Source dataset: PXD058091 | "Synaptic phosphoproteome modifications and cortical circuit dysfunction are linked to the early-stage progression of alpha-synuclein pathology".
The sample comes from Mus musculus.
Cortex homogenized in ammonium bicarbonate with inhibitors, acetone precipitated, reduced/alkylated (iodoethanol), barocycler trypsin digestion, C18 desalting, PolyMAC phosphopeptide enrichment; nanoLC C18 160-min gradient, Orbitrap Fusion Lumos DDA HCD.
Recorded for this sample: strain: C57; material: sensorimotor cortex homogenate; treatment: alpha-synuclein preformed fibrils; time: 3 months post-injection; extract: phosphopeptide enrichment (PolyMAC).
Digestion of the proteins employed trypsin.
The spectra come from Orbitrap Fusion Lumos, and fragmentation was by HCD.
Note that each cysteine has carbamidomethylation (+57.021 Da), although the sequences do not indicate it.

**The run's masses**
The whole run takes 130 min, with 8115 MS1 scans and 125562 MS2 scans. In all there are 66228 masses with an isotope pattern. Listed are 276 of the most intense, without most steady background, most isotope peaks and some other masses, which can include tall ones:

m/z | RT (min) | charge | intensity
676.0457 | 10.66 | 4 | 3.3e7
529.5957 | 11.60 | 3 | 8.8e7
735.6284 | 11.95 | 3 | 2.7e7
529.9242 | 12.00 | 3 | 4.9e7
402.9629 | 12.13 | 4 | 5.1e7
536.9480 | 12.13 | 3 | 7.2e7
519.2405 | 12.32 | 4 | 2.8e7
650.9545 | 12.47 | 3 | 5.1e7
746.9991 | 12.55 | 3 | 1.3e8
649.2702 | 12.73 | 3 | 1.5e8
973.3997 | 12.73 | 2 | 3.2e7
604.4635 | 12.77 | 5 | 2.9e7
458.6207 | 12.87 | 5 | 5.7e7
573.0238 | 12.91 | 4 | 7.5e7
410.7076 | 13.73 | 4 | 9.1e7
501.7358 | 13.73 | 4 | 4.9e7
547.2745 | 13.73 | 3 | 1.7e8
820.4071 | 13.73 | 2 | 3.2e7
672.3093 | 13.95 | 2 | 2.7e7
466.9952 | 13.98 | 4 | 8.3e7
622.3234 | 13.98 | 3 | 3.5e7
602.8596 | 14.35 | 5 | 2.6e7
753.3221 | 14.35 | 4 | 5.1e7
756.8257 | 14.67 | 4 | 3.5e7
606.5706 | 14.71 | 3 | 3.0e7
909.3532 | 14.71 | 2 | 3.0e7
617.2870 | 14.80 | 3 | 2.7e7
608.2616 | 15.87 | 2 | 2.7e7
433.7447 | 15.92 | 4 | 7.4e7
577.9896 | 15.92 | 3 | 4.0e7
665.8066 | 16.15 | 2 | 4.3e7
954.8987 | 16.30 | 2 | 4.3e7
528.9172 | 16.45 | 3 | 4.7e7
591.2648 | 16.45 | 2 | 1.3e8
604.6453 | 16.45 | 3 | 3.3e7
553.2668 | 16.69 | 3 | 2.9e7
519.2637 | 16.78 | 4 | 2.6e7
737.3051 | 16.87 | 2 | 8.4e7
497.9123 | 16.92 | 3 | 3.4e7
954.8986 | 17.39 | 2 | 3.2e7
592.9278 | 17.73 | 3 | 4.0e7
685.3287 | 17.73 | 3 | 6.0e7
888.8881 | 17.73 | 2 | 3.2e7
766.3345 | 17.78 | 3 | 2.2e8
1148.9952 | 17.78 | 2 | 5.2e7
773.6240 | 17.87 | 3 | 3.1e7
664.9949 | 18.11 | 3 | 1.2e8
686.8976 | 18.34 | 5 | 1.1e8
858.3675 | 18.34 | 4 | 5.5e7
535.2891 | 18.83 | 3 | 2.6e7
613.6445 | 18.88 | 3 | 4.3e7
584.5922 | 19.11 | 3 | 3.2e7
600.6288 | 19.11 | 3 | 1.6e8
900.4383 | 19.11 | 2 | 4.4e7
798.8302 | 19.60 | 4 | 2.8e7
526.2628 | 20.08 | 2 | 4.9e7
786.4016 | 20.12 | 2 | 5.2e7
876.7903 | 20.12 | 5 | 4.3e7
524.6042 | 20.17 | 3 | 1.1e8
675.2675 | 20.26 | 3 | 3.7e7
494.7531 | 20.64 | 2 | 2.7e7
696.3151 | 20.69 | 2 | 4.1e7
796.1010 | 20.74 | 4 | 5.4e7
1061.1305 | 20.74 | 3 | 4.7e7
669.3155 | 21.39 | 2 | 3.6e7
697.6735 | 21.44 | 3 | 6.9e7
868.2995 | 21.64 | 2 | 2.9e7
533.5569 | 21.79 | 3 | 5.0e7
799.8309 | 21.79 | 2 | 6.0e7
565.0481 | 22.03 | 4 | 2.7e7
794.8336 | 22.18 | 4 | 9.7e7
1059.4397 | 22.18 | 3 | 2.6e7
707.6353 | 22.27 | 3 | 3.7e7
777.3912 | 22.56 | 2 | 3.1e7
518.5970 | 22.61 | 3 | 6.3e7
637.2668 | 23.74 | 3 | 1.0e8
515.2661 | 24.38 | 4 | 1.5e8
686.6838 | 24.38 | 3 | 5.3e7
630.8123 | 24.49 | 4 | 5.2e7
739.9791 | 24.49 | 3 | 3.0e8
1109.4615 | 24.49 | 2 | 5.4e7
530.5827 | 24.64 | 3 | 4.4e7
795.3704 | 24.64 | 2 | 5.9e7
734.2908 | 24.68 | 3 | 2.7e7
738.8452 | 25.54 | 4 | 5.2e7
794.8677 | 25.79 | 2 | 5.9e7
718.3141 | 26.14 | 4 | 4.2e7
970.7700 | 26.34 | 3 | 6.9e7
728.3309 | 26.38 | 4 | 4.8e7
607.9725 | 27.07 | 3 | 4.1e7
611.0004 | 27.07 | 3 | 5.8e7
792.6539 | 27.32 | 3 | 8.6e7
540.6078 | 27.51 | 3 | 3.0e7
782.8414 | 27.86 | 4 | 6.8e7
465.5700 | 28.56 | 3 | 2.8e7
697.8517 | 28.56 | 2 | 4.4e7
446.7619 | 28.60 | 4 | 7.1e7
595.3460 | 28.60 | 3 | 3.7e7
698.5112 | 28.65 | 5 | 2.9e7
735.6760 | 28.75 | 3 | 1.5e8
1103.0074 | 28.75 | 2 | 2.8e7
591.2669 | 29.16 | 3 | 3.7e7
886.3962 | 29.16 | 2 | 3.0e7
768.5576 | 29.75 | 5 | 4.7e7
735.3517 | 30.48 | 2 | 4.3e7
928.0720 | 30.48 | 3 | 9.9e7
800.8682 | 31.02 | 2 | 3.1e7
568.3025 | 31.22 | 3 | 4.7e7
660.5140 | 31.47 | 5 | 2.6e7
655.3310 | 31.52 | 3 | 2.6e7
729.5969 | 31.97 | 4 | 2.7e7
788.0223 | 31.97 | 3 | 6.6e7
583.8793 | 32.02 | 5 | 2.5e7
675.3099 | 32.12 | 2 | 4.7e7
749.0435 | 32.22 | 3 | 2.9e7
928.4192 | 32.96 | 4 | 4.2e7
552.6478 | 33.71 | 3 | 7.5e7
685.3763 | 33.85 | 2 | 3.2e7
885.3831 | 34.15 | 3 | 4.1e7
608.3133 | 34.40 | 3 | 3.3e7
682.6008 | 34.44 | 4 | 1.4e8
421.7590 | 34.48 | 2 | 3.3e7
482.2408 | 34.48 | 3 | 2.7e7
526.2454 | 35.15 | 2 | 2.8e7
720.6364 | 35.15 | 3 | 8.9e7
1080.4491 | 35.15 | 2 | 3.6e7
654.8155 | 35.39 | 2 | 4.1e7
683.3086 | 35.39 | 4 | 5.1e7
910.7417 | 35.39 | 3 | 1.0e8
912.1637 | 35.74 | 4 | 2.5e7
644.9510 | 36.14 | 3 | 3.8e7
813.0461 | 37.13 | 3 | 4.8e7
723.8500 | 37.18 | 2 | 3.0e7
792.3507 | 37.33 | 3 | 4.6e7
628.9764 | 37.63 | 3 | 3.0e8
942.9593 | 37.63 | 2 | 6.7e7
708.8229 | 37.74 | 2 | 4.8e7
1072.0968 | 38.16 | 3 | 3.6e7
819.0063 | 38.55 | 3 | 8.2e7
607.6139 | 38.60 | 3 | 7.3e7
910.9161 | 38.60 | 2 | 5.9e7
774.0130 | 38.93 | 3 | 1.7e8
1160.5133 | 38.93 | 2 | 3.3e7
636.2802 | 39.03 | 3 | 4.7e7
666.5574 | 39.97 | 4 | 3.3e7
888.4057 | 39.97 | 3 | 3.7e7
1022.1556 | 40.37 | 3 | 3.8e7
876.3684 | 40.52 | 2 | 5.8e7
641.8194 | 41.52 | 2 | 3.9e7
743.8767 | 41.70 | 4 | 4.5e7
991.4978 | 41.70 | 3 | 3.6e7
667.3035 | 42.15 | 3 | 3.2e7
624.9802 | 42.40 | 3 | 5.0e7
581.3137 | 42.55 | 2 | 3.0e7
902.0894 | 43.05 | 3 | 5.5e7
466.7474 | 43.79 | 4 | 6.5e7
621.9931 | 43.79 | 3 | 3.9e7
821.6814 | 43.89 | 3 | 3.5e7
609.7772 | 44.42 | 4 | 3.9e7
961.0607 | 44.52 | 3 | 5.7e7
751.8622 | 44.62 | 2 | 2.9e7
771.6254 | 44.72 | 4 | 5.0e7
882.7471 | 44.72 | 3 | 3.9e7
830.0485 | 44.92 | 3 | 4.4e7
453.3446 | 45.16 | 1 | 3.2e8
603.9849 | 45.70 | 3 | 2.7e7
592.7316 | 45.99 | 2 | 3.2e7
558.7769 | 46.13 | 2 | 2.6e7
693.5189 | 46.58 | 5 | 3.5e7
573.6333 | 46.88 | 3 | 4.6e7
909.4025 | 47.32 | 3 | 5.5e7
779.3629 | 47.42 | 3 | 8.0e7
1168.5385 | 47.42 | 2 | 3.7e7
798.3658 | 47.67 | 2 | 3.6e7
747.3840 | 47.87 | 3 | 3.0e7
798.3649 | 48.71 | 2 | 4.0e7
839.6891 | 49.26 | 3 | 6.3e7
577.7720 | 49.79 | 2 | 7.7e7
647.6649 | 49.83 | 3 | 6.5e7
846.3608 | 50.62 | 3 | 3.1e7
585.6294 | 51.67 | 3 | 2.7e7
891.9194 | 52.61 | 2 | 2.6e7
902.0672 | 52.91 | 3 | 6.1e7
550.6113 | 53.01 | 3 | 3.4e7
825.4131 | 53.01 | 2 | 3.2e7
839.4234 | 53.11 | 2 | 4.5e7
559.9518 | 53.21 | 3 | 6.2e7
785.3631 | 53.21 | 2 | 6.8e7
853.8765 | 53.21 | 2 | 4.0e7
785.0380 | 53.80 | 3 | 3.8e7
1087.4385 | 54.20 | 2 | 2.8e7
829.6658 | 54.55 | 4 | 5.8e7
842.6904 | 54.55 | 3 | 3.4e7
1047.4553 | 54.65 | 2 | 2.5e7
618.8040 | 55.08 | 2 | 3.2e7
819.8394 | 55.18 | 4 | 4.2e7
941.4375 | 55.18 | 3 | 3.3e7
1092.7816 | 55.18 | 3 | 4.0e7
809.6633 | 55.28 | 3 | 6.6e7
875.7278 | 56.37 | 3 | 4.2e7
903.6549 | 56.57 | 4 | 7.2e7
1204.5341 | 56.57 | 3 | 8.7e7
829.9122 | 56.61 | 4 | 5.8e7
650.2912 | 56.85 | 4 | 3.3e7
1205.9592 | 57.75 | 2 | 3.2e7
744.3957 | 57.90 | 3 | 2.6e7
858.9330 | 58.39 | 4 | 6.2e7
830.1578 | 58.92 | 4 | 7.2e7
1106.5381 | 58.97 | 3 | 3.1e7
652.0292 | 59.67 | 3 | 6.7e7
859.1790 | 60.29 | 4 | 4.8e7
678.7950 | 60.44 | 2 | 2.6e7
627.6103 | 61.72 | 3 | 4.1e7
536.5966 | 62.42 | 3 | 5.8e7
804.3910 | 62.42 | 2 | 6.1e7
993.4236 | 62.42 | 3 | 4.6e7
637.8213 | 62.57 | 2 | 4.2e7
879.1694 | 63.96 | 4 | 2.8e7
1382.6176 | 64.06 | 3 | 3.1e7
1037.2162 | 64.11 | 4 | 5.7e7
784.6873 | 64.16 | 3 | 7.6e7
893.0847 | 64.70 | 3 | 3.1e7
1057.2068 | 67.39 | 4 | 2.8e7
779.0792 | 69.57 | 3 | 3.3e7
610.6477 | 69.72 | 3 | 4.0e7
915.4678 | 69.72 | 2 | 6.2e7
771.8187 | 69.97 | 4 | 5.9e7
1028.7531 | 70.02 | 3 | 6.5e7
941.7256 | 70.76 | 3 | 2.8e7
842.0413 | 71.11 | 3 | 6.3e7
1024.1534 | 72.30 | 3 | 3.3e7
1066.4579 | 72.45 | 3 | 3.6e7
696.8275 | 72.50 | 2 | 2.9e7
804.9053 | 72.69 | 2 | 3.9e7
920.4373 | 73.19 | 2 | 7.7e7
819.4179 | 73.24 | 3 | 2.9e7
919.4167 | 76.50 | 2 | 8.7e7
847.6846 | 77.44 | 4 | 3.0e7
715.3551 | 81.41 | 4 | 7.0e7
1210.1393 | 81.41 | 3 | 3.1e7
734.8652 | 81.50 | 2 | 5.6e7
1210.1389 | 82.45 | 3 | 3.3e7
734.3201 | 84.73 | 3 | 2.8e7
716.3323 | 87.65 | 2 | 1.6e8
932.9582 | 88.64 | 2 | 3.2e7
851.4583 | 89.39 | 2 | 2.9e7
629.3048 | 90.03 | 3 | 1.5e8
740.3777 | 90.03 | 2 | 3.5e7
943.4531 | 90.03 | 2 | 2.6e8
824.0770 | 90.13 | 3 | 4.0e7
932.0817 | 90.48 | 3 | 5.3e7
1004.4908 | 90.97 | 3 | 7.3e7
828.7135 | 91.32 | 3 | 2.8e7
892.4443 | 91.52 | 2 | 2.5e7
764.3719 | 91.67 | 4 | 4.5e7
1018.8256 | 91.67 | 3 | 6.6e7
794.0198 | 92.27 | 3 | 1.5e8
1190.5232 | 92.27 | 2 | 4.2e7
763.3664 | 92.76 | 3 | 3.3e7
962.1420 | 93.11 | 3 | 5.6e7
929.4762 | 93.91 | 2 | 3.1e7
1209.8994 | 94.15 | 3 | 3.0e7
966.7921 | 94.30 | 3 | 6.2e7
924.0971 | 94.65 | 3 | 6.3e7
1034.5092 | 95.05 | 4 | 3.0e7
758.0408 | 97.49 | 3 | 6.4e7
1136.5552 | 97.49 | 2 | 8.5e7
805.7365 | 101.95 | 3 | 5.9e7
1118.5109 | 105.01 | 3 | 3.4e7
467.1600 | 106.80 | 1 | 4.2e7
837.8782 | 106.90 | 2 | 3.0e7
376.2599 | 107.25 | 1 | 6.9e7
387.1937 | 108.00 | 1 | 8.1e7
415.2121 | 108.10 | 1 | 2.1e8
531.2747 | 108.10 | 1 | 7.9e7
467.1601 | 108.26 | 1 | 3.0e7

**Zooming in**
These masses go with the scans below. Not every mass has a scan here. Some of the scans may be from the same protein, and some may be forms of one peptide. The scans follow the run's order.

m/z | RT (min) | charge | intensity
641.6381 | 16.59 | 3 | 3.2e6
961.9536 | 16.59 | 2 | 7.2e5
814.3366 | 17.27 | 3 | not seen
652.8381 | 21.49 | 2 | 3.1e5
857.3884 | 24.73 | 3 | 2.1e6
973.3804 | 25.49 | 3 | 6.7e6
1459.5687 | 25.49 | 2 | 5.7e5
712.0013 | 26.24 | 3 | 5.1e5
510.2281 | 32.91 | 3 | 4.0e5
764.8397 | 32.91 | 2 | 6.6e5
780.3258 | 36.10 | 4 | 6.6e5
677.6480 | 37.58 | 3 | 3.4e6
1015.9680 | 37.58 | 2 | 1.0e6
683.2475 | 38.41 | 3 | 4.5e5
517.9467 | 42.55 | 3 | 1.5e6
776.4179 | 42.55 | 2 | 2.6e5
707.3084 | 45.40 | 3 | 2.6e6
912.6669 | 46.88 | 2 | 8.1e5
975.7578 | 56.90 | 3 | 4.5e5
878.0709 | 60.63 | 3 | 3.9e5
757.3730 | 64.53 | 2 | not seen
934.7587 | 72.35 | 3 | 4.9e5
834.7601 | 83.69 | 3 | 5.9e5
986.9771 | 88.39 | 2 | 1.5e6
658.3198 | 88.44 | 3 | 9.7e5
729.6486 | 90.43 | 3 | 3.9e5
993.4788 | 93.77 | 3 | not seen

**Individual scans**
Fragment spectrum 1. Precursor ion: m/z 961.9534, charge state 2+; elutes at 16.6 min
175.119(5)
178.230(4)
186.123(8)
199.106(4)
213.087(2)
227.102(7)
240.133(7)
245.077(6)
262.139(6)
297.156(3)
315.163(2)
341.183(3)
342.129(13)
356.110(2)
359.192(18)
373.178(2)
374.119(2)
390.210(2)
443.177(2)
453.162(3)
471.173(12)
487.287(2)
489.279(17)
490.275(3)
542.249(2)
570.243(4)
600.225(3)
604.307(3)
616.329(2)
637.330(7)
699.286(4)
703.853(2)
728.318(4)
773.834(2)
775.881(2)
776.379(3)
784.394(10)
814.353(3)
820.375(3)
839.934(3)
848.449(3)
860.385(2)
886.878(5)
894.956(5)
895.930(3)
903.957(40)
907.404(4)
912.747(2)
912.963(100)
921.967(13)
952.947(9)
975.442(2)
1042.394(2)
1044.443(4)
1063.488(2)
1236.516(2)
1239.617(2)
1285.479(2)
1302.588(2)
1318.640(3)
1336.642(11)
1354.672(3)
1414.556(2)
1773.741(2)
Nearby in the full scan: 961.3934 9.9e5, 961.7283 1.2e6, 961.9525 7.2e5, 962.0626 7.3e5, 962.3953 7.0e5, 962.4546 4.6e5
Sequence: EKPAGS(+79.97)PIRSSEDVSQR
Confidence: firm, 99%
Source protein: MAP kinase-activating death domain protein (Madd, Q80U28)
Peak labels: y_1 = 175.12 | b_2-H2O = 240.13 | int ED = 245.08 | y_3-NH3 = 373.18 | y_3 = 390.21 | y_4 = 489.28 | y_5 = 604.31 | y_11++ = 637.33 | y_15-H3PO4++ = 784.39 | y_7 = 820.38 | y_16-H3PO4++ = 848.45 | b_8 = 860.39 | y_8 = 907.40 | p-H3PO4++ = 912.96 | p-H2O++ = 952.95 | b_12-NH3 = 1302.59 | b_13-H3PO4 = 1336.64

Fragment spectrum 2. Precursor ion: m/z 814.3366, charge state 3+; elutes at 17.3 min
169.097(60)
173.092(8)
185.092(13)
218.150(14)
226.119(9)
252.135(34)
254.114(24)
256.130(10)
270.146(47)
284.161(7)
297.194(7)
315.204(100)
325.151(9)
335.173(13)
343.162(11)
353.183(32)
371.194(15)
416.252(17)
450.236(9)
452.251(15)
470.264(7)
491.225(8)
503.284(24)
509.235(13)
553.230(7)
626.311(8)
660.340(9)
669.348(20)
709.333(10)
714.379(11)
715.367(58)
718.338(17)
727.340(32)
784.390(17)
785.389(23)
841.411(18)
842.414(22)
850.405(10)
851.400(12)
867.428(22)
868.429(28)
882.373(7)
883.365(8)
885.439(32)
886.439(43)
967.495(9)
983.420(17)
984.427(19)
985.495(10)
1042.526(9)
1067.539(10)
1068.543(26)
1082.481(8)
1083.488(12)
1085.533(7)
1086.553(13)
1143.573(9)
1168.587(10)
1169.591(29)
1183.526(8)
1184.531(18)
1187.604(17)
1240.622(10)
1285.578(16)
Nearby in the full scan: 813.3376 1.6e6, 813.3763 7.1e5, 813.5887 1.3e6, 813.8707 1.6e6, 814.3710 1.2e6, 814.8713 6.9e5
Sequence: LQGT(+79.97)PECSLRY(+79.97)CTDPSTAPK
Confidence: speculative, 20%
Also possible: LQGT(+79.97)PECS(+79.97)LRYCTDPSTAPK (speculative, 20%); LQGTPECS(+79.97)LRY(+79.97)CTDPSTAPK (speculative, 10%)
Source protein: Pancreatic secretory granule membrane major glycoprotein GP2 (Gp2, Q9D733), if the peptide is right
Peak labels (best match): y_3-H2O = 297.19 | y_3 = 315.20 | y_4 = 416.25 | y_5 = 503.28 | y_7 = 715.37

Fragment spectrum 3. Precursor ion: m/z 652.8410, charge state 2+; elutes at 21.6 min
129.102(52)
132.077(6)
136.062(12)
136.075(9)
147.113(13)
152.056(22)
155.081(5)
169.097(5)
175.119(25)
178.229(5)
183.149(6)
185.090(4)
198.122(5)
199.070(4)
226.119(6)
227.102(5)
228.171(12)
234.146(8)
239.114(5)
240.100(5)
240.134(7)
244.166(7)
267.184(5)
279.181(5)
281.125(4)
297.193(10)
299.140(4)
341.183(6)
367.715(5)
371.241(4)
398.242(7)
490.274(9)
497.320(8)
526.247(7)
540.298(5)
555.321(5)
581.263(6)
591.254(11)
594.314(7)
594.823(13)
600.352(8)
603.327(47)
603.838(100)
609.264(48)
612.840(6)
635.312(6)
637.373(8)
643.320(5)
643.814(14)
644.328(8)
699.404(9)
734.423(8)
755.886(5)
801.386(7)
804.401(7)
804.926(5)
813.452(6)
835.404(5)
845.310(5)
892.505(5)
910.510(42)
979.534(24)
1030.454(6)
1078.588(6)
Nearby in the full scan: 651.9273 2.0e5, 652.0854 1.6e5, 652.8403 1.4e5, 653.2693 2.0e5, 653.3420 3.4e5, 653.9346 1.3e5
Sequence: KVS(+79.97)PNVTQPVR
Confidence: firm, 99%
Source protein: Polynucleotide 5'-hydroxyl-kinase NOL9 (Nol9, Q3TZX8)
Peak labels: y_1 = 175.12 | b_2 = 228.17 | b_3-H3PO4 = 297.19 | y_3 = 371.24 | y_9-H3PO4++ = 490.27 | y_5 = 600.35 | p-NH3++ = 644.33 | y_6 = 699.40 | y_7 = 813.45 | y_8-H2O = 892.51 | y_8 = 910.51 | y_9-H3PO4 = 979.53 | y_10-H3PO4 = 1078.59

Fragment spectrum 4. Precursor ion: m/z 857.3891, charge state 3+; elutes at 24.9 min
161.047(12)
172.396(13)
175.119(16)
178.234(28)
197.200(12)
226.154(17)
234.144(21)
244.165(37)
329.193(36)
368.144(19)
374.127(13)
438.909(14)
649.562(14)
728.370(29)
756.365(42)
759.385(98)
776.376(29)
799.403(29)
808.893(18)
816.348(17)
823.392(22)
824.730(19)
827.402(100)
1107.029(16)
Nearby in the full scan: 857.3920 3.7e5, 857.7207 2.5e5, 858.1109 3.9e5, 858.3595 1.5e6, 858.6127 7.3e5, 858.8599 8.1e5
Sequence: TARPNSEAPLS(+79.97)GSEDADDSNKLSK at M+1
Confidence: speculative, 30%
Also possible: TARPNSEAPLSGS(+79.97)EDADDSNKLSK at M+1 (speculative, 25%)
Source protein: Eukaryotic translation initiation factor 5B (Eif5b, Q05D44), if the peptide is right
Peak labels (best match): y_2 = 234.14 | b_3 = 329.19 | a_7 = 728.37 | b_7 = 756.37 | a_8 = 799.40 | b_8 = 827.40

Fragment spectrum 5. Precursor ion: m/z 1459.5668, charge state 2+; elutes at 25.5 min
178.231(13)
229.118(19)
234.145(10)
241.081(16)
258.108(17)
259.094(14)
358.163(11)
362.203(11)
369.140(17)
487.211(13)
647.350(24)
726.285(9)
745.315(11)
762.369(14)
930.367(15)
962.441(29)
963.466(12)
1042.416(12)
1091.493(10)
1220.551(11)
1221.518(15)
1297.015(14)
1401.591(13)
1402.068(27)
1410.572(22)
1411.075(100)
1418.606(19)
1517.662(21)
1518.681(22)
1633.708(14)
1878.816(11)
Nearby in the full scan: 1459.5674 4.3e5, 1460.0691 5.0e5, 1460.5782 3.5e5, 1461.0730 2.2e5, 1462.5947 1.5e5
Sequence: VEEEQEADEEDVS(+79.97)EEEAEDREGASK
Confidence: firm, 99%
Source protein: Thioredoxin-related transmembrane protein 1 (Tmx1, Q8VBT0)
Peak labels: b_2 = 229.12 | y_2 = 234.15 | int EE-H2O = 241.08 | int EQ = 258.11 | int EE = 259.09 | b_3 = 358.16 | y_4 = 362.20 | b_4 = 487.21 | y_6 = 647.35 | b_6-H2O = 726.29 | y_7 = 762.37 | b_8 = 930.37 | y_9 = 962.44 | y_10 = 1091.49 | y_11 = 1220.55 | p-H3PO4++ = 1410.57 | y_13-H3PO4 = 1418.61 | y_14-H3PO4 = 1517.66

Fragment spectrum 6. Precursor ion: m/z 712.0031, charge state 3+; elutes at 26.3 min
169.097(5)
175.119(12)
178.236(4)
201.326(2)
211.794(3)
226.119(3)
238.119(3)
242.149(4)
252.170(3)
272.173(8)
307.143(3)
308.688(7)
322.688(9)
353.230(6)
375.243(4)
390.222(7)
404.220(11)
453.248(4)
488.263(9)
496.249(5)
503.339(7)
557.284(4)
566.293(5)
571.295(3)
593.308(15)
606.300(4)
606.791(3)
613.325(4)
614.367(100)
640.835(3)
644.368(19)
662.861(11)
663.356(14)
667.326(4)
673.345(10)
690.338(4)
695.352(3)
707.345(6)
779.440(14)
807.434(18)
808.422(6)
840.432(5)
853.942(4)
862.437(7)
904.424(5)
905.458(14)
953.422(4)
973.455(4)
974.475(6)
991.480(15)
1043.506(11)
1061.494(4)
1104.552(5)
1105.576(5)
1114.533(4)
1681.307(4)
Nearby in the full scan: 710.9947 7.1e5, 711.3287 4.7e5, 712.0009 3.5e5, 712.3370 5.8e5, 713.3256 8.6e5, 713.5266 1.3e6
Sequence: PVRPGHYPASS(+79.97)PTNPYGTR
Confidence: good, 95%
Source protein: Kinesin heavy chain isoform 5A (Kif5a, P33175)
Peak labels: y_1 = 175.12 | b_6++ = 322.69 | b_3 = 353.23 | b_7++ = 404.22 | b_9++ = 488.26 | y_4 = 496.25 | b_11-H3PO4++ = 566.29 | y_5 = 593.31 | b_6 = 644.37 | y_6-NH3 = 690.34 | y_6 = 707.35 | a_7 = 779.44 | b_7 = 807.43 | y_8 = 905.46 | y_9-H3PO4 = 974.48 | y_10-H3PO4 = 1061.49

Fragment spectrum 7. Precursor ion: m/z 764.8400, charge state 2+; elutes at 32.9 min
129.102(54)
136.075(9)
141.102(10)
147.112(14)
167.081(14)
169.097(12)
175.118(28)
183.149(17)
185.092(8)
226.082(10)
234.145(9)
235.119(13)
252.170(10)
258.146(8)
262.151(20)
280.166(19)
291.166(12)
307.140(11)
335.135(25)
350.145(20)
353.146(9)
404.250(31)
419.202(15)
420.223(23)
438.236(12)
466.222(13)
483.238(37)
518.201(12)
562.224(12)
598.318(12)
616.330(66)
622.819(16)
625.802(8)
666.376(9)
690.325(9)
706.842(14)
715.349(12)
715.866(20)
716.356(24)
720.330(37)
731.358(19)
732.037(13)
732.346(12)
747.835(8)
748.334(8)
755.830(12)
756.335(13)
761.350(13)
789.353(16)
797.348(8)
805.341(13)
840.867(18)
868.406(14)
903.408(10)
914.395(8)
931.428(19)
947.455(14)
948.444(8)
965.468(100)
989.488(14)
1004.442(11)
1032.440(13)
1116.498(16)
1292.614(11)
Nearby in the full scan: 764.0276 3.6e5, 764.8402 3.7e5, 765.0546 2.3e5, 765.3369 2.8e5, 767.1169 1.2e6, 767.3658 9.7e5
Sequence: EGS(+79.97)PIPHDPDLGSK
Confidence: firm, 99%
Source protein: Forkhead box protein K1 (Foxk1, P42128)
Peak labels: y_1-H2O = 129.10 | y_1 = 147.11 | y_2 = 234.15 | int LGS = 258.15 | y_3 = 291.17 | int PHD = 350.15 | b_4-H3PO4 = 353.15 | y_4 = 404.25 | y_9++ = 483.24 | int PHDPD = 562.22 | y_6-H2O = 598.32 | y_6 = 616.33 | y_12-H3PO4++ = 622.82 | y_7 = 731.36 | p-H2O++ = 755.83 | p-H2O++ M+1 = 756.34 | y_9-H2O = 947.46 | y_9-NH3 = 948.44 | y_9 = 965.47

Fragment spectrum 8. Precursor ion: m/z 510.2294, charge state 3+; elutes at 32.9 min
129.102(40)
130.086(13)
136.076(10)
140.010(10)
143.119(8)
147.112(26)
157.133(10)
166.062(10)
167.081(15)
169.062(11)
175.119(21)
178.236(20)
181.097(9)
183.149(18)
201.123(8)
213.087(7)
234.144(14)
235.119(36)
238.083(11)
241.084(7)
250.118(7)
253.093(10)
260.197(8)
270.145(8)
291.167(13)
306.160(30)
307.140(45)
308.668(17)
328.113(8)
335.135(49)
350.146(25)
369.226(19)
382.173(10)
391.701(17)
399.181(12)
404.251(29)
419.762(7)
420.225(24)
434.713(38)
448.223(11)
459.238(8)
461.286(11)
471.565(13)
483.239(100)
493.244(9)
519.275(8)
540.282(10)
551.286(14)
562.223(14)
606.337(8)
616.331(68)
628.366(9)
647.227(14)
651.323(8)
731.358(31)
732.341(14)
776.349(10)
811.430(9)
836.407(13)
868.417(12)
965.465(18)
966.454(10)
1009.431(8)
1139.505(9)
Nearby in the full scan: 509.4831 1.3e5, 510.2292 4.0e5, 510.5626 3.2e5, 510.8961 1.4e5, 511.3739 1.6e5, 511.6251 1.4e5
The same neutral mass as scan 7, at another charge and at about the same time. Recurring here: that scan's y_1, y_2, y_3, y_4, y_6, y_7, y_9 and y_9++.
Sequence: EGS(+79.97)PIPHDPDLGSK
Confidence: firm, 99%
Source protein: Forkhead box protein K1 (Foxk1, P42128)
Peak labels: y_1-H2O = 129.10 | y_1-NH3 = 130.09 | y_1 = 147.11 | b_2-H2O = 169.06 | y_2 = 234.14 | y_3 = 291.17 | y_6++ = 308.67 | int DPD = 328.11 | int PHD = 350.15 | y_4 = 404.25 | y_8++ = 434.71 | y_9++ = 483.24 | y_5 = 519.28 | int PHDPD = 562.22 | y_6 = 616.33 | y_13-H3PO4++ = 651.32 | y_7 = 731.36 | y_8 = 868.42 | y_9 = 965.47

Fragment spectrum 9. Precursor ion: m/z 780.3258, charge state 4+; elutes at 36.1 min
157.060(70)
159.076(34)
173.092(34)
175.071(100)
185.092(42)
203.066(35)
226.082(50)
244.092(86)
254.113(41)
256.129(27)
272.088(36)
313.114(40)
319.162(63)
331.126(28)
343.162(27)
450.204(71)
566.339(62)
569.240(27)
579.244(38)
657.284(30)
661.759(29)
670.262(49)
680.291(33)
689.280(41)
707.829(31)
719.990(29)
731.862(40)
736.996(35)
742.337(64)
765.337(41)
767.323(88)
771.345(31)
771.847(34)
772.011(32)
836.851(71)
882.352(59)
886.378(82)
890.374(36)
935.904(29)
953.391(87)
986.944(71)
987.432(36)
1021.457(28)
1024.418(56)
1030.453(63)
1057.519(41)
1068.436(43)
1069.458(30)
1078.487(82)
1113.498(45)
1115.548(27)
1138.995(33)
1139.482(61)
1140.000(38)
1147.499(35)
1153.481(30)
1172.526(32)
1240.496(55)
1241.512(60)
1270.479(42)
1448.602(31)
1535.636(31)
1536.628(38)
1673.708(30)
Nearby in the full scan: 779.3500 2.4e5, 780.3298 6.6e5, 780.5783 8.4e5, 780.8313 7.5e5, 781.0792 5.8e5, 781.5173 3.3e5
Sequence: SSSSTTASSS(+79.97)PSTVVHSAHSEAADSTEMGDK
Confidence: speculative, 35%
Also possible: SSSSTTAS(+79.97)SSPSTVVHSAHSEAADSTEMGDK (speculative, 15%); SSS(+79.97)STTASSSPSTVVHSAHSEAADSTEMGDK (speculative, 10%); SSSSTT(+79.97)ASSSPSTVVHSAHSEAADSTEMGDK (speculative, 5%)
Source protein: MAP kinase-activating death domain protein (Madd, Q80U28), if the peptide is right
Peak labels (best match): b_2-H2O = 157.06 | int AS = 159.08 | int TA = 173.09 | b_2 = 175.07 | int PS = 185.09 | int DS = 203.07 | b_3-H2O = 244.09 | y_3 = 319.16 | b_4-H2O = 331.13 | y_4 = 450.20 | y_5 = 579.24 | y_6 = 680.29 | y_13++ = 689.28 | y_7 = 767.32 | y_16++ = 836.85 | y_8 = 882.35 | y_17++ = 886.38 | b_27+++ = 890.37 | y_18++ = 935.90 | y_9 = 953.39 | y_20-NH3++ = 1021.46 | y_10 = 1024.42 | y_21-H2O++ = 1069.46 | y_21++ = 1078.49 | y_11 = 1153.48 | y_12 = 1240.50 | y_14 = 1448.60 | y_15 = 1535.64 | y_15 M+1 = 1536.63

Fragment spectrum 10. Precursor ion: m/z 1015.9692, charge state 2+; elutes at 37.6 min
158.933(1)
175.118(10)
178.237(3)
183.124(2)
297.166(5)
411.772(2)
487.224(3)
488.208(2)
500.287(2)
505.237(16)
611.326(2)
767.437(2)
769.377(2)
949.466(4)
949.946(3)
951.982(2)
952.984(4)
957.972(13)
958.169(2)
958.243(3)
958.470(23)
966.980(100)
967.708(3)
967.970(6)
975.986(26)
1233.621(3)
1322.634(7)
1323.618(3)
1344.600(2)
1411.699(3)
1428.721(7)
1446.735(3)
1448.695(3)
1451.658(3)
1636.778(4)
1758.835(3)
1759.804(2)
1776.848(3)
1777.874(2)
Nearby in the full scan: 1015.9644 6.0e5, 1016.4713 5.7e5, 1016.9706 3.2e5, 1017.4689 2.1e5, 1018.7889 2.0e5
Sequence: RAS(+79.97)GKEALQNIYDQSDR
Confidence: good, 90%
Source protein: Dihydropyrimidinase-related protein 2 (Dpysl2, A0AAQ4VMY7)
Peak labels: y_1 = 175.12 | b_3-H3PO4 = 297.17 | y_4-H2O = 487.22 | y_4-NH3 = 488.21 | y_4 = 505.24 | b_6-H3PO4 = 611.33 | p-H3PO4++ = 966.98 | y_11 = 1322.63 | b_12 = 1411.70 | b_13-H3PO4 = 1428.72 | y_12 = 1451.66 | y_14 = 1636.78 | b_16-H3PO4 = 1758.84 | y_16-H3PO4 = 1776.85

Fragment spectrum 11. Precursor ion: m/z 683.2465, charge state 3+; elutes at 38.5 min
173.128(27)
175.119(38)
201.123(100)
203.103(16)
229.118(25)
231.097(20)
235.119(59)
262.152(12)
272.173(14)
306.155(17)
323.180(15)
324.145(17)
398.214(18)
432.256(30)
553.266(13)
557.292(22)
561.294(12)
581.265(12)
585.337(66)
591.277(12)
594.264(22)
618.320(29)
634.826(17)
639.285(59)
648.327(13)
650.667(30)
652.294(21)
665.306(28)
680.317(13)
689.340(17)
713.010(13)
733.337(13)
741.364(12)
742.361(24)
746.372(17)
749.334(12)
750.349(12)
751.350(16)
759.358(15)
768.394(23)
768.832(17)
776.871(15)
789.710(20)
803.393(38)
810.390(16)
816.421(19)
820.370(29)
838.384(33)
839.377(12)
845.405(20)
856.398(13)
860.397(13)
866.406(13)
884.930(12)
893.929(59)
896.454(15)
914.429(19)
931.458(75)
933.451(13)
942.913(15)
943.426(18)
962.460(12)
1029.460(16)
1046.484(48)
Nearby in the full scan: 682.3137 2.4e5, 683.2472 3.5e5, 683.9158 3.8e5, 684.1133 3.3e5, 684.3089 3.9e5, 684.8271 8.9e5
Sequence: DLEFCS(+79.97)T(+79.97)EEEKETDR
Confidence: tentative, 40%
Also possible: DLEFCS(+79.97)TEEEKET(+79.97)DR (speculative, 10%); DLEFCST(+79.97)EEEKET(+79.97)DR (speculative, 10%)
Source protein: La-related protein 7 (Larp7, Q05CL8), if the peptide is right
Peak labels (best match): y_1 = 175.12 | a_2 = 201.12 | b_2 = 229.12 | y_5 = 648.33 | y_6-H2O = 759.36

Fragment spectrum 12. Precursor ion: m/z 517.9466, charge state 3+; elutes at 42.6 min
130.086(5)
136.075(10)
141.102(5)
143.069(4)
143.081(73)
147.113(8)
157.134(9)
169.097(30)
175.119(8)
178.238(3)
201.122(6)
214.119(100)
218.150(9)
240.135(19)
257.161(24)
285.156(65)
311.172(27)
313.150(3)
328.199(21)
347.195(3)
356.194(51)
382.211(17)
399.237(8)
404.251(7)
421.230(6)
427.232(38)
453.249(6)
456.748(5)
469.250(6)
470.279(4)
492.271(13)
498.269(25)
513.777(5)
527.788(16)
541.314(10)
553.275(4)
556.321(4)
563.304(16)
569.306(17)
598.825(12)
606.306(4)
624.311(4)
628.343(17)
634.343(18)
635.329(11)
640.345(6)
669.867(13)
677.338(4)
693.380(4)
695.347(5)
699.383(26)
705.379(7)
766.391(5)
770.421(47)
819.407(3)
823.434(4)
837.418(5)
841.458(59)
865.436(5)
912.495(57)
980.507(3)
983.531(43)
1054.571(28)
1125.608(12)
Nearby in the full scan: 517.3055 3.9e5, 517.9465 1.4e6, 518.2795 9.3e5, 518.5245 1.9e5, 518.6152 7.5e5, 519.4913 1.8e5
Sequence: AAAAAAAAASAPAAPRSR
Confidence: firm, 98%
Source protein: E3 ubiquitin-protein ligase ZNRF2 (Znrf2, Q71FD5)
Peak labels: int AP-CO = 141.10 | b_2 = 143.08 | int AP = 169.10 | y_1 = 175.12 | b_3 = 214.12 | int APA = 240.14 | a_4 = 257.16 | b_4 = 285.16 | int APAA = 311.17 | a_5 = 328.20 | b_5 = 356.19 | a_6 = 399.24 | b_6 = 427.23 | y_9++ = 456.75 | y_10++ = 492.27 | b_7 = 498.27 | y_11++ = 527.79 | y_12++ = 563.30 | b_8 = 569.31 | y_13++ = 598.83 | y_14++ = 634.34 | b_9 = 640.35 | y_15++ = 669.87 | y_16++ = 705.38 | y_9 = 912.50 | y_10 = 983.53 | y_11 = 1054.57 | y_12 = 1125.61

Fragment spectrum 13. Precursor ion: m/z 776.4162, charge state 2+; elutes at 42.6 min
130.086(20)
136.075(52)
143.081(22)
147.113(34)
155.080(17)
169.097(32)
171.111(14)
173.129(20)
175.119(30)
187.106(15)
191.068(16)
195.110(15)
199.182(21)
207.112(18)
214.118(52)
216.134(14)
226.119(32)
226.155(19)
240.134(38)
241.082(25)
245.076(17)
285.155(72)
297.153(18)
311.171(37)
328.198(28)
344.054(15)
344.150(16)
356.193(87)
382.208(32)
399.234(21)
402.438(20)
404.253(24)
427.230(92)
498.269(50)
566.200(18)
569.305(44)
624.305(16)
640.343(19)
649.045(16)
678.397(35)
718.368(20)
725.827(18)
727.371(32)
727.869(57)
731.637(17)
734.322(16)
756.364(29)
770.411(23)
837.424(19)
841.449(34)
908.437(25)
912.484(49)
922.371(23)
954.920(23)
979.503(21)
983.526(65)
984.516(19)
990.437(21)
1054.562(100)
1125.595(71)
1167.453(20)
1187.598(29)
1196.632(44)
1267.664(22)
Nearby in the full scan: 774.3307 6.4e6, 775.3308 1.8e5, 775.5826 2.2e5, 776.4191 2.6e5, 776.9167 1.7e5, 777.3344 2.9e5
Same neutral mass as scan 12, at another charge and at about the same time. Shared peaks include scan 12's b_7, b_8, b_9, y_1, y_9, y_10, y_11 and y_12.
Sequence: AAAAAAAAASAPAAPRSR
Confidence: firm, 99%
Source protein: E3 ubiquitin-protein ligase ZNRF2 (Znrf2, Q71FD5)
Peak labels: b_2 = 143.08 | int AP = 169.10 | y_1 = 175.12 | b_3 = 214.12 | int APA = 240.13 | b_4 = 285.16 | int APAA = 311.17 | a_5 = 328.20 | b_5 = 356.19 | a_6 = 399.23 | b_6 = 427.23 | b_7 = 498.27 | b_8 = 569.31 | b_9 = 640.34 | b_10 = 727.37 | y_9 = 912.48 | y_10 = 983.53 | y_11 = 1054.56 | y_12 = 1125.60 | y_13 = 1196.63 | y_14 = 1267.66

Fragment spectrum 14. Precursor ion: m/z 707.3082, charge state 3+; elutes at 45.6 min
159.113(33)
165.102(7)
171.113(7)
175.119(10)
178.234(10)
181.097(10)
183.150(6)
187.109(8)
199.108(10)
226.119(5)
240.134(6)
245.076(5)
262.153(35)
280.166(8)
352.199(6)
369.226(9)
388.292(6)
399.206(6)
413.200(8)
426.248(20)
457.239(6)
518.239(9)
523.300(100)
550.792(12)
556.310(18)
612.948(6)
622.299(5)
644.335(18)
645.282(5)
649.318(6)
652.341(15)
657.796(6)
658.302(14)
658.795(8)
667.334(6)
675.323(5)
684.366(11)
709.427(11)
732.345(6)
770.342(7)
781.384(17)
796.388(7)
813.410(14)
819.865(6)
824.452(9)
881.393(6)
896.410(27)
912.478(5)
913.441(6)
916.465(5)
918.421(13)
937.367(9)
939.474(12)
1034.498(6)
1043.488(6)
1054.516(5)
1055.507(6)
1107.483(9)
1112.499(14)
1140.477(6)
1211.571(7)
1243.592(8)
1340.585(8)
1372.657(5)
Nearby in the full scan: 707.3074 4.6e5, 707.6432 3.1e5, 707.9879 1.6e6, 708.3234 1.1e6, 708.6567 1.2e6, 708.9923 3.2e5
Sequence: SVPT(+79.97)VDSGNEDDDSSFKIK
Confidence: tentative, 45%
Also possible: SVPTVDS(+79.97)GNEDDDSSFKIK (tentative, 45%)
Source protein: Eukaryotic translation initiation factor 5B (Eif5b, Q05D44)
Peak labels (best match): a_2 = 159.11 | b_2 = 187.11 | y_3 = 388.29 | y_6 = 709.43 | y_15-NH3++ = 819.87 | y_7 = 824.45 | y_17-H3PO4++ = 918.42 | b_9 = 937.37 | y_8 = 939.47 | y_9 = 1054.52

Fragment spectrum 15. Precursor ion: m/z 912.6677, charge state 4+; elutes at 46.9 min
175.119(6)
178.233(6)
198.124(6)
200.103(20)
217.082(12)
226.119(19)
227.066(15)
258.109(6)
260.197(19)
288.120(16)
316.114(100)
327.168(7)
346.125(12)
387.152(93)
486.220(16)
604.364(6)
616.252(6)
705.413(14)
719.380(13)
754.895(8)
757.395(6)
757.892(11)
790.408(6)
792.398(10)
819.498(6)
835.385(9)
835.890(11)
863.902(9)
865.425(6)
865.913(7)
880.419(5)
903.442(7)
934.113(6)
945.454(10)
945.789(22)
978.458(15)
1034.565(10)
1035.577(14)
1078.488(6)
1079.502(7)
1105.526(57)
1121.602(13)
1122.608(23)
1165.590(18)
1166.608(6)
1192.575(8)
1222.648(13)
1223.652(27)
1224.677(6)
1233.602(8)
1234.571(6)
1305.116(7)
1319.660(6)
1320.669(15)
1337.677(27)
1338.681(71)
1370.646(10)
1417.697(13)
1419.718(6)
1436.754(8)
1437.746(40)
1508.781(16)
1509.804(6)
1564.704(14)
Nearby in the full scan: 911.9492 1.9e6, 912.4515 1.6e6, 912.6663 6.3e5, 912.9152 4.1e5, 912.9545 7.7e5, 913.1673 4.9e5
Sequence: AGAASEEVPQTSLS(+79.97)SARPGTPSDHQPQEATQFER at M+1
Confidence: good, 90%
Peak labels: y_1 = 175.12 | b_3 = 200.10 | y_3++ = 226.12 | b_7 = 616.25 | y_14++ = 835.39 | y_14++ M+1 = 835.89 | y_7 = 880.42 | y_9 = 1105.53 | y_10 = 1233.60 | y_24-H3PO4++ = 1305.12 | y_11 = 1370.65

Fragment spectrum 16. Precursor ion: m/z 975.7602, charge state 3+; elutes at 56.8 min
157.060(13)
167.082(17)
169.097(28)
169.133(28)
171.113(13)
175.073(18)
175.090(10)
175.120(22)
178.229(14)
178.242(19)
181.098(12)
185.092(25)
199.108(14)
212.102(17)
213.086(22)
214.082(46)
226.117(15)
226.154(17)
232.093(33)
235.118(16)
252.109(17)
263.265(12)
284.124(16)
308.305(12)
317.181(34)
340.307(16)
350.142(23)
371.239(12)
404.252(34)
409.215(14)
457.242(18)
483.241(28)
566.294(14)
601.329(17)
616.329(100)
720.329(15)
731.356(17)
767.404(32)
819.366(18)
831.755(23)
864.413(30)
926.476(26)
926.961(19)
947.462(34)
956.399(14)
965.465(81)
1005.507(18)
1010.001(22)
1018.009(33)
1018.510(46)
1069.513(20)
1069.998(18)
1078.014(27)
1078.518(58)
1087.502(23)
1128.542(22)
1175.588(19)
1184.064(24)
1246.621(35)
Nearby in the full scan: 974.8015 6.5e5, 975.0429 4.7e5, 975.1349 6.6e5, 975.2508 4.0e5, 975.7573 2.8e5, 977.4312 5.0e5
Sequence: SSGLQT(+79.97)PECLSREGS(+79.97)PIPHDPDLGSK at M+1
Confidence: tentative, 60%
Also possible: SSGLQT(+79.97)PECLS(+79.97)REGSPIPHDPDLGSK at M+1 (speculative, 10%); SSGLQTPECLS(+79.97)REGS(+79.97)PIPHDPDLGSK at M+1 (speculative, 10%)
Source protein: Forkhead box protein K1 (Foxk1, P42128), if the peptide is right
Peak labels (best match): b_2-H2O = 157.06 | b_2 = 175.07 | b_3-H2O = 214.08 | b_3 = 232.09 | y_4 = 404.25 | y_9++ = 483.24 | y_6 = 616.33 | y_7 = 731.36 | y_9-H2O = 947.46 | y_9 = 965.47 | y_19++ = 1087.50 | y_11 = 1175.59

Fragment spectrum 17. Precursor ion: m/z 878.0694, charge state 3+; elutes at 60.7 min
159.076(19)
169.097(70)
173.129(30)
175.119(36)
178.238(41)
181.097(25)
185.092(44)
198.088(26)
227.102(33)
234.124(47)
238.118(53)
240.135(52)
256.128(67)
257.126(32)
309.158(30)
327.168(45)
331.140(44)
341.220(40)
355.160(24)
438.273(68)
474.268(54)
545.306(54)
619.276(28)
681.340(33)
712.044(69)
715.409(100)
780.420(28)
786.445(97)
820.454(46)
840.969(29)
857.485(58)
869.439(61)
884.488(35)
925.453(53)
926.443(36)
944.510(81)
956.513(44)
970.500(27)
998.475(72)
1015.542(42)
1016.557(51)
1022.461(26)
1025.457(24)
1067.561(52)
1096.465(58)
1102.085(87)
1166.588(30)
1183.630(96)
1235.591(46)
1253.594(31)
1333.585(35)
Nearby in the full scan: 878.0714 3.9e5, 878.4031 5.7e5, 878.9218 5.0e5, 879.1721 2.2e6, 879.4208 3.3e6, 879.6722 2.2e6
Sequence: NFS(+79.97)VGRQSS(+79.97)APASPAASAAGLAGQAAK
Confidence: speculative, 35%
Also possible: NFS(+79.97)VGRQS(+79.97)SAPASPAASAAGLAGQAAK (speculative, 25%); NFSVGRQS(+79.97)S(+79.97)APASPAASAAGLAGQAAK (speculative, 15%); NFS(+79.97)VGRQSSAPAS(+79.97)PAASAAGLAGQAAK (speculative, 5%)
Source protein: Calcium/calmodulin-dependent protein kinase II gamma (Camk2g, A0A286YCW8), if the peptide is right
Peak labels (best match): a_2 = 234.12 | int PAS-H2O = 238.12 | int APA = 240.14 | int PAS = 256.13 | int AGQ = 257.13 | int APAS = 327.17 | b_3-H3PO4 = 331.14 | y_5 = 474.27 | y_6 = 545.31 | y_8 = 715.41 | y_9 = 786.45 | y_10 = 857.49 | y_11 = 944.51 | y_12 = 1015.54 | b_10-H3PO4 = 1096.47 | y_14 = 1183.63

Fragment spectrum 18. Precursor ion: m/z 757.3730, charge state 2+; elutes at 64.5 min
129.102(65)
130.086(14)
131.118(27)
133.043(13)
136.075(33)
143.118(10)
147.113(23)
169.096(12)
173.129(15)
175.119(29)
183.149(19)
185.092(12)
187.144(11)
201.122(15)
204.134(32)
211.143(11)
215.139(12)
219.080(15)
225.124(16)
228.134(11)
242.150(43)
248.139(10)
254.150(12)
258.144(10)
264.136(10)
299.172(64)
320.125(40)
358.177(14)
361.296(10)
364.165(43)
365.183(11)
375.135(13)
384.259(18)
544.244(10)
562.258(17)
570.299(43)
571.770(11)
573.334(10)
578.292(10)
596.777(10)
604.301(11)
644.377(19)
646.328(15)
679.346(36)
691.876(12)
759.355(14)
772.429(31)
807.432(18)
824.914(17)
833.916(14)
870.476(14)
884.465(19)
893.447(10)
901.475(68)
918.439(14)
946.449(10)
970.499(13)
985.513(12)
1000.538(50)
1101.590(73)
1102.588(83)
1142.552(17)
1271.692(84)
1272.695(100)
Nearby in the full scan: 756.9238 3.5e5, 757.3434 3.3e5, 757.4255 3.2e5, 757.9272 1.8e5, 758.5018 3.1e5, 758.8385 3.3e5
Sequence: (-17.03)-QIFGDYKTTICGK
Confidence: firm, 99%
Source protein: Myelin proteolipid protein (Plp1, P60202)
Peak labels: y_1-H2O = 129.10 | y_1-NH3 = 130.09 | imm(C(cam)) = 133.04 | imm(Y) = 136.08 | y_1 = 147.11 | y_2 = 204.13 | b_2 = 225.12 | y_3 = 364.17 | b_5 = 544.24 | y_10++ = 571.77 | y_5 = 578.29 | y_6 = 679.35 | y_7 = 807.43 | b_8-H2O = 918.44 | y_8 = 970.50 | y_10 = 1142.55
Another precursor seems to contribute: IQGLTVEQAEAVVR [z=2] - y_1 = 175.12 | b_2 = 242.15 | b_3 = 299.17 | y_5 = 573.33 | y_7 = 772.43 | y_8 = 901.48 | y_9 = 1000.54 | y_10 = 1101.59 | y_12 = 1271.69

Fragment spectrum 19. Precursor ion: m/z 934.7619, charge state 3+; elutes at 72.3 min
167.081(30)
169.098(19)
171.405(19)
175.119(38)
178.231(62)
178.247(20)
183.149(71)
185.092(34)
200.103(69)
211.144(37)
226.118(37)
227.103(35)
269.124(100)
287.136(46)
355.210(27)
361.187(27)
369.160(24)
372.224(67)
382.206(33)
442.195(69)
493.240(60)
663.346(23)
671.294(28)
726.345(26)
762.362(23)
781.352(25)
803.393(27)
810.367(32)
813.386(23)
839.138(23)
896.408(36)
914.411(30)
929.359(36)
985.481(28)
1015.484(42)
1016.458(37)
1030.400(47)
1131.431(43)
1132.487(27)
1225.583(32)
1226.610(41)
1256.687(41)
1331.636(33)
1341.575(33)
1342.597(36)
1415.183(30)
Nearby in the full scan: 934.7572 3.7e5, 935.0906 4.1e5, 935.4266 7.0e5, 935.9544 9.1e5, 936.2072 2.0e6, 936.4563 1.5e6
Sequence: AQSLPSEQPMGTFSPLTTSDTSS(+79.97)PQK
Confidence: speculative, 30%
Also possible: AQSLPSEQPMGTFSPLTTS(+79.97)DTSSPQK (speculative, 15%); AQSLPSEQPMGTFSPLTTSDTS(+79.97)SPQK (speculative, 5%)
Source protein: Serine/threonine-protein kinase PAK 6 (Pak6, Q3ULB5), if the peptide is right
Peak labels (best match): b_2 = 200.10 | b_3-H2O = 269.12 | b_3 = 287.14 | y_3 = 372.22 | b_4-H2O = 382.21 | int PSEQ = 442.20 | y_12++ = 671.29 | y_8 = 929.36 | y_9 = 1030.40 | y_12 = 1341.58

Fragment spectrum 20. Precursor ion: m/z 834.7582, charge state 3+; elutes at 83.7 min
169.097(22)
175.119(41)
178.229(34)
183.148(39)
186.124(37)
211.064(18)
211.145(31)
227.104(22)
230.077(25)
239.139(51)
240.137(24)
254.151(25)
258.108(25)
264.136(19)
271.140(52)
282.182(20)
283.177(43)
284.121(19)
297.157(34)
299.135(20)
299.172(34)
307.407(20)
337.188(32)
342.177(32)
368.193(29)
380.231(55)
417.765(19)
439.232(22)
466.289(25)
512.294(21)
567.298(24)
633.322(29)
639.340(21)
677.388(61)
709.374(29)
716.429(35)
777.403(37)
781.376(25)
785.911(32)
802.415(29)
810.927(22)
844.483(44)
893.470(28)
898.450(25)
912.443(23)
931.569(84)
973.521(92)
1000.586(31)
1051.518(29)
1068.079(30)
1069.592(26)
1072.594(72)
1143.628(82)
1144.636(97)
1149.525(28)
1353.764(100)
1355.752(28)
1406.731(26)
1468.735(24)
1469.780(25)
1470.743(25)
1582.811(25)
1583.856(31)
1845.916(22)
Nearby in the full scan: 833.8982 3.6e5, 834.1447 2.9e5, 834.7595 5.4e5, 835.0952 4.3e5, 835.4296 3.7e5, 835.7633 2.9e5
Sequence: AAQAS(+79.97)LNALNDPIAVEQALQEKK
Confidence: good, 90%
Source protein: Utrophin (Utrn, E9Q6R7)
Peak labels: b_3 = 271.14 | int PIA = 282.18 | int LNA = 299.17 | b_4 = 342.18 | y_12++ = 677.39 | y_6 = 716.43 | y_7 = 844.48 | y_8 = 973.52 | b_11-H3PO4 = 1051.52 | y_9 = 1072.59 | y_10 = 1143.63 | y_10 M+1 = 1144.64 | y_12 = 1353.76

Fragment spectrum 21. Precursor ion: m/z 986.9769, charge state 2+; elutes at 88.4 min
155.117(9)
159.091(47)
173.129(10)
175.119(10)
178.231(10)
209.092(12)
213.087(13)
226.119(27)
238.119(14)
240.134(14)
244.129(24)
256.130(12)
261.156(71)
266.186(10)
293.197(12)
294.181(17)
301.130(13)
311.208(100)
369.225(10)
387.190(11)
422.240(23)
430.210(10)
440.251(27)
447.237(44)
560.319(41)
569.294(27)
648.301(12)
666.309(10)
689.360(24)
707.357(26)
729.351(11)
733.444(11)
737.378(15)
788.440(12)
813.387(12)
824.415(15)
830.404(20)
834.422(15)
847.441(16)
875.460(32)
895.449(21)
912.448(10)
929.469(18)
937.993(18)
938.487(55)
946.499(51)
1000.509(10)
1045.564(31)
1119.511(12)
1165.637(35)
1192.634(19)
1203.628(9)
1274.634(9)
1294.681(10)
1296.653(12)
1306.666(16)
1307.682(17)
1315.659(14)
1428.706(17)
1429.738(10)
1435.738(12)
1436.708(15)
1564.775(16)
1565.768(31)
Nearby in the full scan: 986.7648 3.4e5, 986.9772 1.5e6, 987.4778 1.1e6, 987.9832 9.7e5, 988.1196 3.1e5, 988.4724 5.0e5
Sequence: S(+79.97)LKEENFVASVELWNK
Confidence: firm, 99%
Source protein: MAP kinase-activating death domain protein (Madd, Q80U28)
Peak labels: imm(W) = 159.09 | y_2-NH3 = 244.13 | y_2 = 261.16 | int WN = 301.13 | b_3-H3PO4 = 311.21 | int KEE = 387.19 | y_3-NH3 = 430.21 | b_4-H3PO4 = 440.25 | y_3 = 447.24 | y_4 = 560.32 | b_5-H3PO4 = 569.29 | y_5 = 689.36 | y_6 = 788.44 | b_7-H3PO4 = 830.40 | y_7 = 875.46 | b_8-H3PO4 = 929.47 | p-H3PO4++ = 937.99 | y_8 = 946.50 | b_9-H3PO4 = 1000.51 | y_9 = 1045.56 | y_10 = 1192.63 | y_11 = 1306.67 | b_12-H3PO4 = 1315.66 | y_12 = 1435.74 | y_13 = 1564.78

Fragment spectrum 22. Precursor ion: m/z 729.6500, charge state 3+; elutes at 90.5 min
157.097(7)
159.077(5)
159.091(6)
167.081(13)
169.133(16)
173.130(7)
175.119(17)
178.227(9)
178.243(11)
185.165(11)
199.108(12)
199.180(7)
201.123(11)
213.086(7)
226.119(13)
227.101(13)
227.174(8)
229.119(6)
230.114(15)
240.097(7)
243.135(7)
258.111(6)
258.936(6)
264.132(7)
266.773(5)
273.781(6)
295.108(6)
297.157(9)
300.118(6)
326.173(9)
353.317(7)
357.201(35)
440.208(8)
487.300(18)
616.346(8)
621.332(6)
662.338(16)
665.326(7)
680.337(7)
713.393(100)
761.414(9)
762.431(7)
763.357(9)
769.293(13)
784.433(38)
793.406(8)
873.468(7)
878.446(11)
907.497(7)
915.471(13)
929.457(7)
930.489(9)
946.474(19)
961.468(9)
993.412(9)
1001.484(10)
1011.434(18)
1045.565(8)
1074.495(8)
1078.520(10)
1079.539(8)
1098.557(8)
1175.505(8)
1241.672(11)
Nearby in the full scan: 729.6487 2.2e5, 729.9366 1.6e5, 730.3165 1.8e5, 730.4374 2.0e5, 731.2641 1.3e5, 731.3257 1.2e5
Sequence: AYS(+79.97)FCGTIEYMAPEVVNR
Confidence: tentative, 50%
Also possible: AYSFCGT(+79.97)IEYMAPEVVNR (speculative, 35%)
Source protein: Ribosomal protein S6 kinase alpha-2 (Rps6ka2, Q9WUT3)
Peak labels (best match): y_1 = 175.12 | int PEV = 326.17 | y_6++ = 357.20 | y_4 = 487.30 | y_5 = 616.35 | y_6 = 713.39 | b_7-H3PO4 = 769.29 | y_7 = 784.43 | y_8 = 915.47 | b_9-H3PO4 = 1011.43

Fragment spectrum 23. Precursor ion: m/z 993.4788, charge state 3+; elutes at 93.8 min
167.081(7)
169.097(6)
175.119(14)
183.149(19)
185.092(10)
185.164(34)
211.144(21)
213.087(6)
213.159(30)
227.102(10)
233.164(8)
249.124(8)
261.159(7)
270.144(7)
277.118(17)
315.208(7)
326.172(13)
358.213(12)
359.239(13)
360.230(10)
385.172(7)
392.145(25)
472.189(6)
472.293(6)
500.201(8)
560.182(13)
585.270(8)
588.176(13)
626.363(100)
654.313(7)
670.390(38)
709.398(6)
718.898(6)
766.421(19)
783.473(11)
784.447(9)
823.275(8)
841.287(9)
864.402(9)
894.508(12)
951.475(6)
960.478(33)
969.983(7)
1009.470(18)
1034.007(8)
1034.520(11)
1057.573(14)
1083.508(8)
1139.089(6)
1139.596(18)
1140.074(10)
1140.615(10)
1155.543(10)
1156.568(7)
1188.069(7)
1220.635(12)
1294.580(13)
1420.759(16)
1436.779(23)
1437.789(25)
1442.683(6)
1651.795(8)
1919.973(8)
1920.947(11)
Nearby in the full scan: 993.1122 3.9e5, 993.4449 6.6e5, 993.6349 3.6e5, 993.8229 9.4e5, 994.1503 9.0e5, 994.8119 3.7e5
Sequence: VLFEDPLFPATDDSLYYKGT(+79.97)PGPTVR
Confidence: firm, 99%
Source protein: Calpain-5 (Capn5, O08688)
Peak labels: int PA = 169.10 | y_1 = 175.12 | int PL-CO = 183.15 | int DP-CO = 185.09 | a_2 = 185.16 | int PL = 211.14 | int DP = 213.09 | b_2 = 213.16 | int LF-CO = 233.16 | int FE-CO = 249.12 | int LF = 261.16 | int PAT = 270.14 | int FE = 277.12 | int DPL = 326.17 | y_3-NH3 = 358.21 | b_3 = 360.23 | int PATD = 385.17 | int FED = 392.15 | y_4 = 472.29 | int PATDD = 500.20 | y_6 = 626.36 | y_7-H3PO4 = 709.40 | y_8-H3PO4 = 766.42 | y_8 = 864.40 | y_9-H3PO4 = 894.51 | y_18-H3PO4++ = 960.48 | y_18++ = 1009.47 | y_19-H3PO4++ = 1034.01 | y_10-H3PO4 = 1057.57 | y_21-H3PO4++ = 1139.09 | y_10 = 1155.54 | y_21++ = 1188.07 | y_11-H3PO4 = 1220.64 | y_13-H3PO4 = 1420.76 | b_13-H2O = 1442.68 | y_18-H3PO4 = 1919.97

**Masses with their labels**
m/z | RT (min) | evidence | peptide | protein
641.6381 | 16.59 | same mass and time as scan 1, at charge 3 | EKPAGS(+79.97)PIRSSEDVSQR | Madd
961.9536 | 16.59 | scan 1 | EKPAGS(+79.97)PIRSSEDVSQR | Madd
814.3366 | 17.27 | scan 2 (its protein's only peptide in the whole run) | LQGT(+79.97)PECSLRY(+79.97)CTDPSTAPK (only a guess) | Gp2, if the peptide is right (rests on one peptide)
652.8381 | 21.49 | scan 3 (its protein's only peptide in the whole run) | KVS(+79.97)PNVTQPVR | Nol9 (rests on one peptide)
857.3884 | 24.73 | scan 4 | TARPNSEAPLS(+79.97)GSEDADDSNKLSK at M+1 (only a guess) | Eif5b, if the peptide is right
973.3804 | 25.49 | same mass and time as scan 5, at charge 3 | VEEEQEADEEDVS(+79.97)EEEAEDREGASK | Tmx1
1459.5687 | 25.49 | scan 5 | VEEEQEADEEDVS(+79.97)EEEAEDREGASK | Tmx1
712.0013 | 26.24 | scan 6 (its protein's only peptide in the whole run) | PVRPGHYPASS(+79.97)PTNPYGTR | Kif5a (rests on one peptide)
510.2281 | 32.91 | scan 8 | EGS(+79.97)PIPHDPDLGSK | Foxk1
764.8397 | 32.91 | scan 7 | EGS(+79.97)PIPHDPDLGSK | Foxk1
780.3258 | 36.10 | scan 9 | SSSSTTASSS(+79.97)PSTVVHSAHSEAADSTEMGDK (only a guess) | Madd, if the peptide is right
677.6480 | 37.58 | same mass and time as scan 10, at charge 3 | RAS(+79.97)GKEALQNIYDQSDR | Dpysl2
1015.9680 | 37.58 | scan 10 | RAS(+79.97)GKEALQNIYDQSDR | Dpysl2
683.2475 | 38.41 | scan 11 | DLEFCS(+79.97)T(+79.97)EEEKETDR (only a guess) | Larp7, if the peptide is right
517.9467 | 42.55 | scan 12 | AAAAAAAAASAPAAPRSR | Znrf2
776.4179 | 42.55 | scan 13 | AAAAAAAAASAPAAPRSR | Znrf2
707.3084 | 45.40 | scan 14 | SVPT(+79.97)VDSGNEDDDSSFKIK (site uncertain) | Eif5b
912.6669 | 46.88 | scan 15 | AGAASEEVPQTSLS(+79.97)SARPGTPSDHQPQEATQFER at M+1 | -
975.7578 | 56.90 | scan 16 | SSGLQT(+79.97)PECLSREGS(+79.97)PIPHDPDLGSK at M+1 (uncertain) | Foxk1, if the peptide is right
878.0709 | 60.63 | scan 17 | NFS(+79.97)VGRQSS(+79.97)APASPAASAAGLAGQAAK (only a guess) | Camk2g, if the peptide is right
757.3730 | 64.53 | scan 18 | (-17.03)-QIFGDYKTTICGK | Plp1
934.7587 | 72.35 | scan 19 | AQSLPSEQPMGTFSPLTTSDTSS(+79.97)PQK (only a guess) | Pak6, if the peptide is right
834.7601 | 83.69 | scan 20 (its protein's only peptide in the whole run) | AAQAS(+79.97)LNALNDPIAVEQALQEKK | Utrn (rests on one peptide)
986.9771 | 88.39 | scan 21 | S(+79.97)LKEENFVASVELWNK | Madd
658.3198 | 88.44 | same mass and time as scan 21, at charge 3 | S(+79.97)LKEENFVASVELWNK | Madd
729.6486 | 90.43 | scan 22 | AYS(+79.97)FCGTIEYMAPEVVNR (site uncertain) | Rps6ka2
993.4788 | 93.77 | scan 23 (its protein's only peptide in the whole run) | VLFEDPLFPATDDSLYYKGT(+79.97)PGPTVR | Capn5 (rests on one peptide)

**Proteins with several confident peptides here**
- Scans 1 and 21: 2 peptides of MAP kinase-activating death domain protein (Madd, Q80U28). These scans cover residues 1109-1124 and 1261-1277 of its 1577 residues. Scan 9 may belong here too.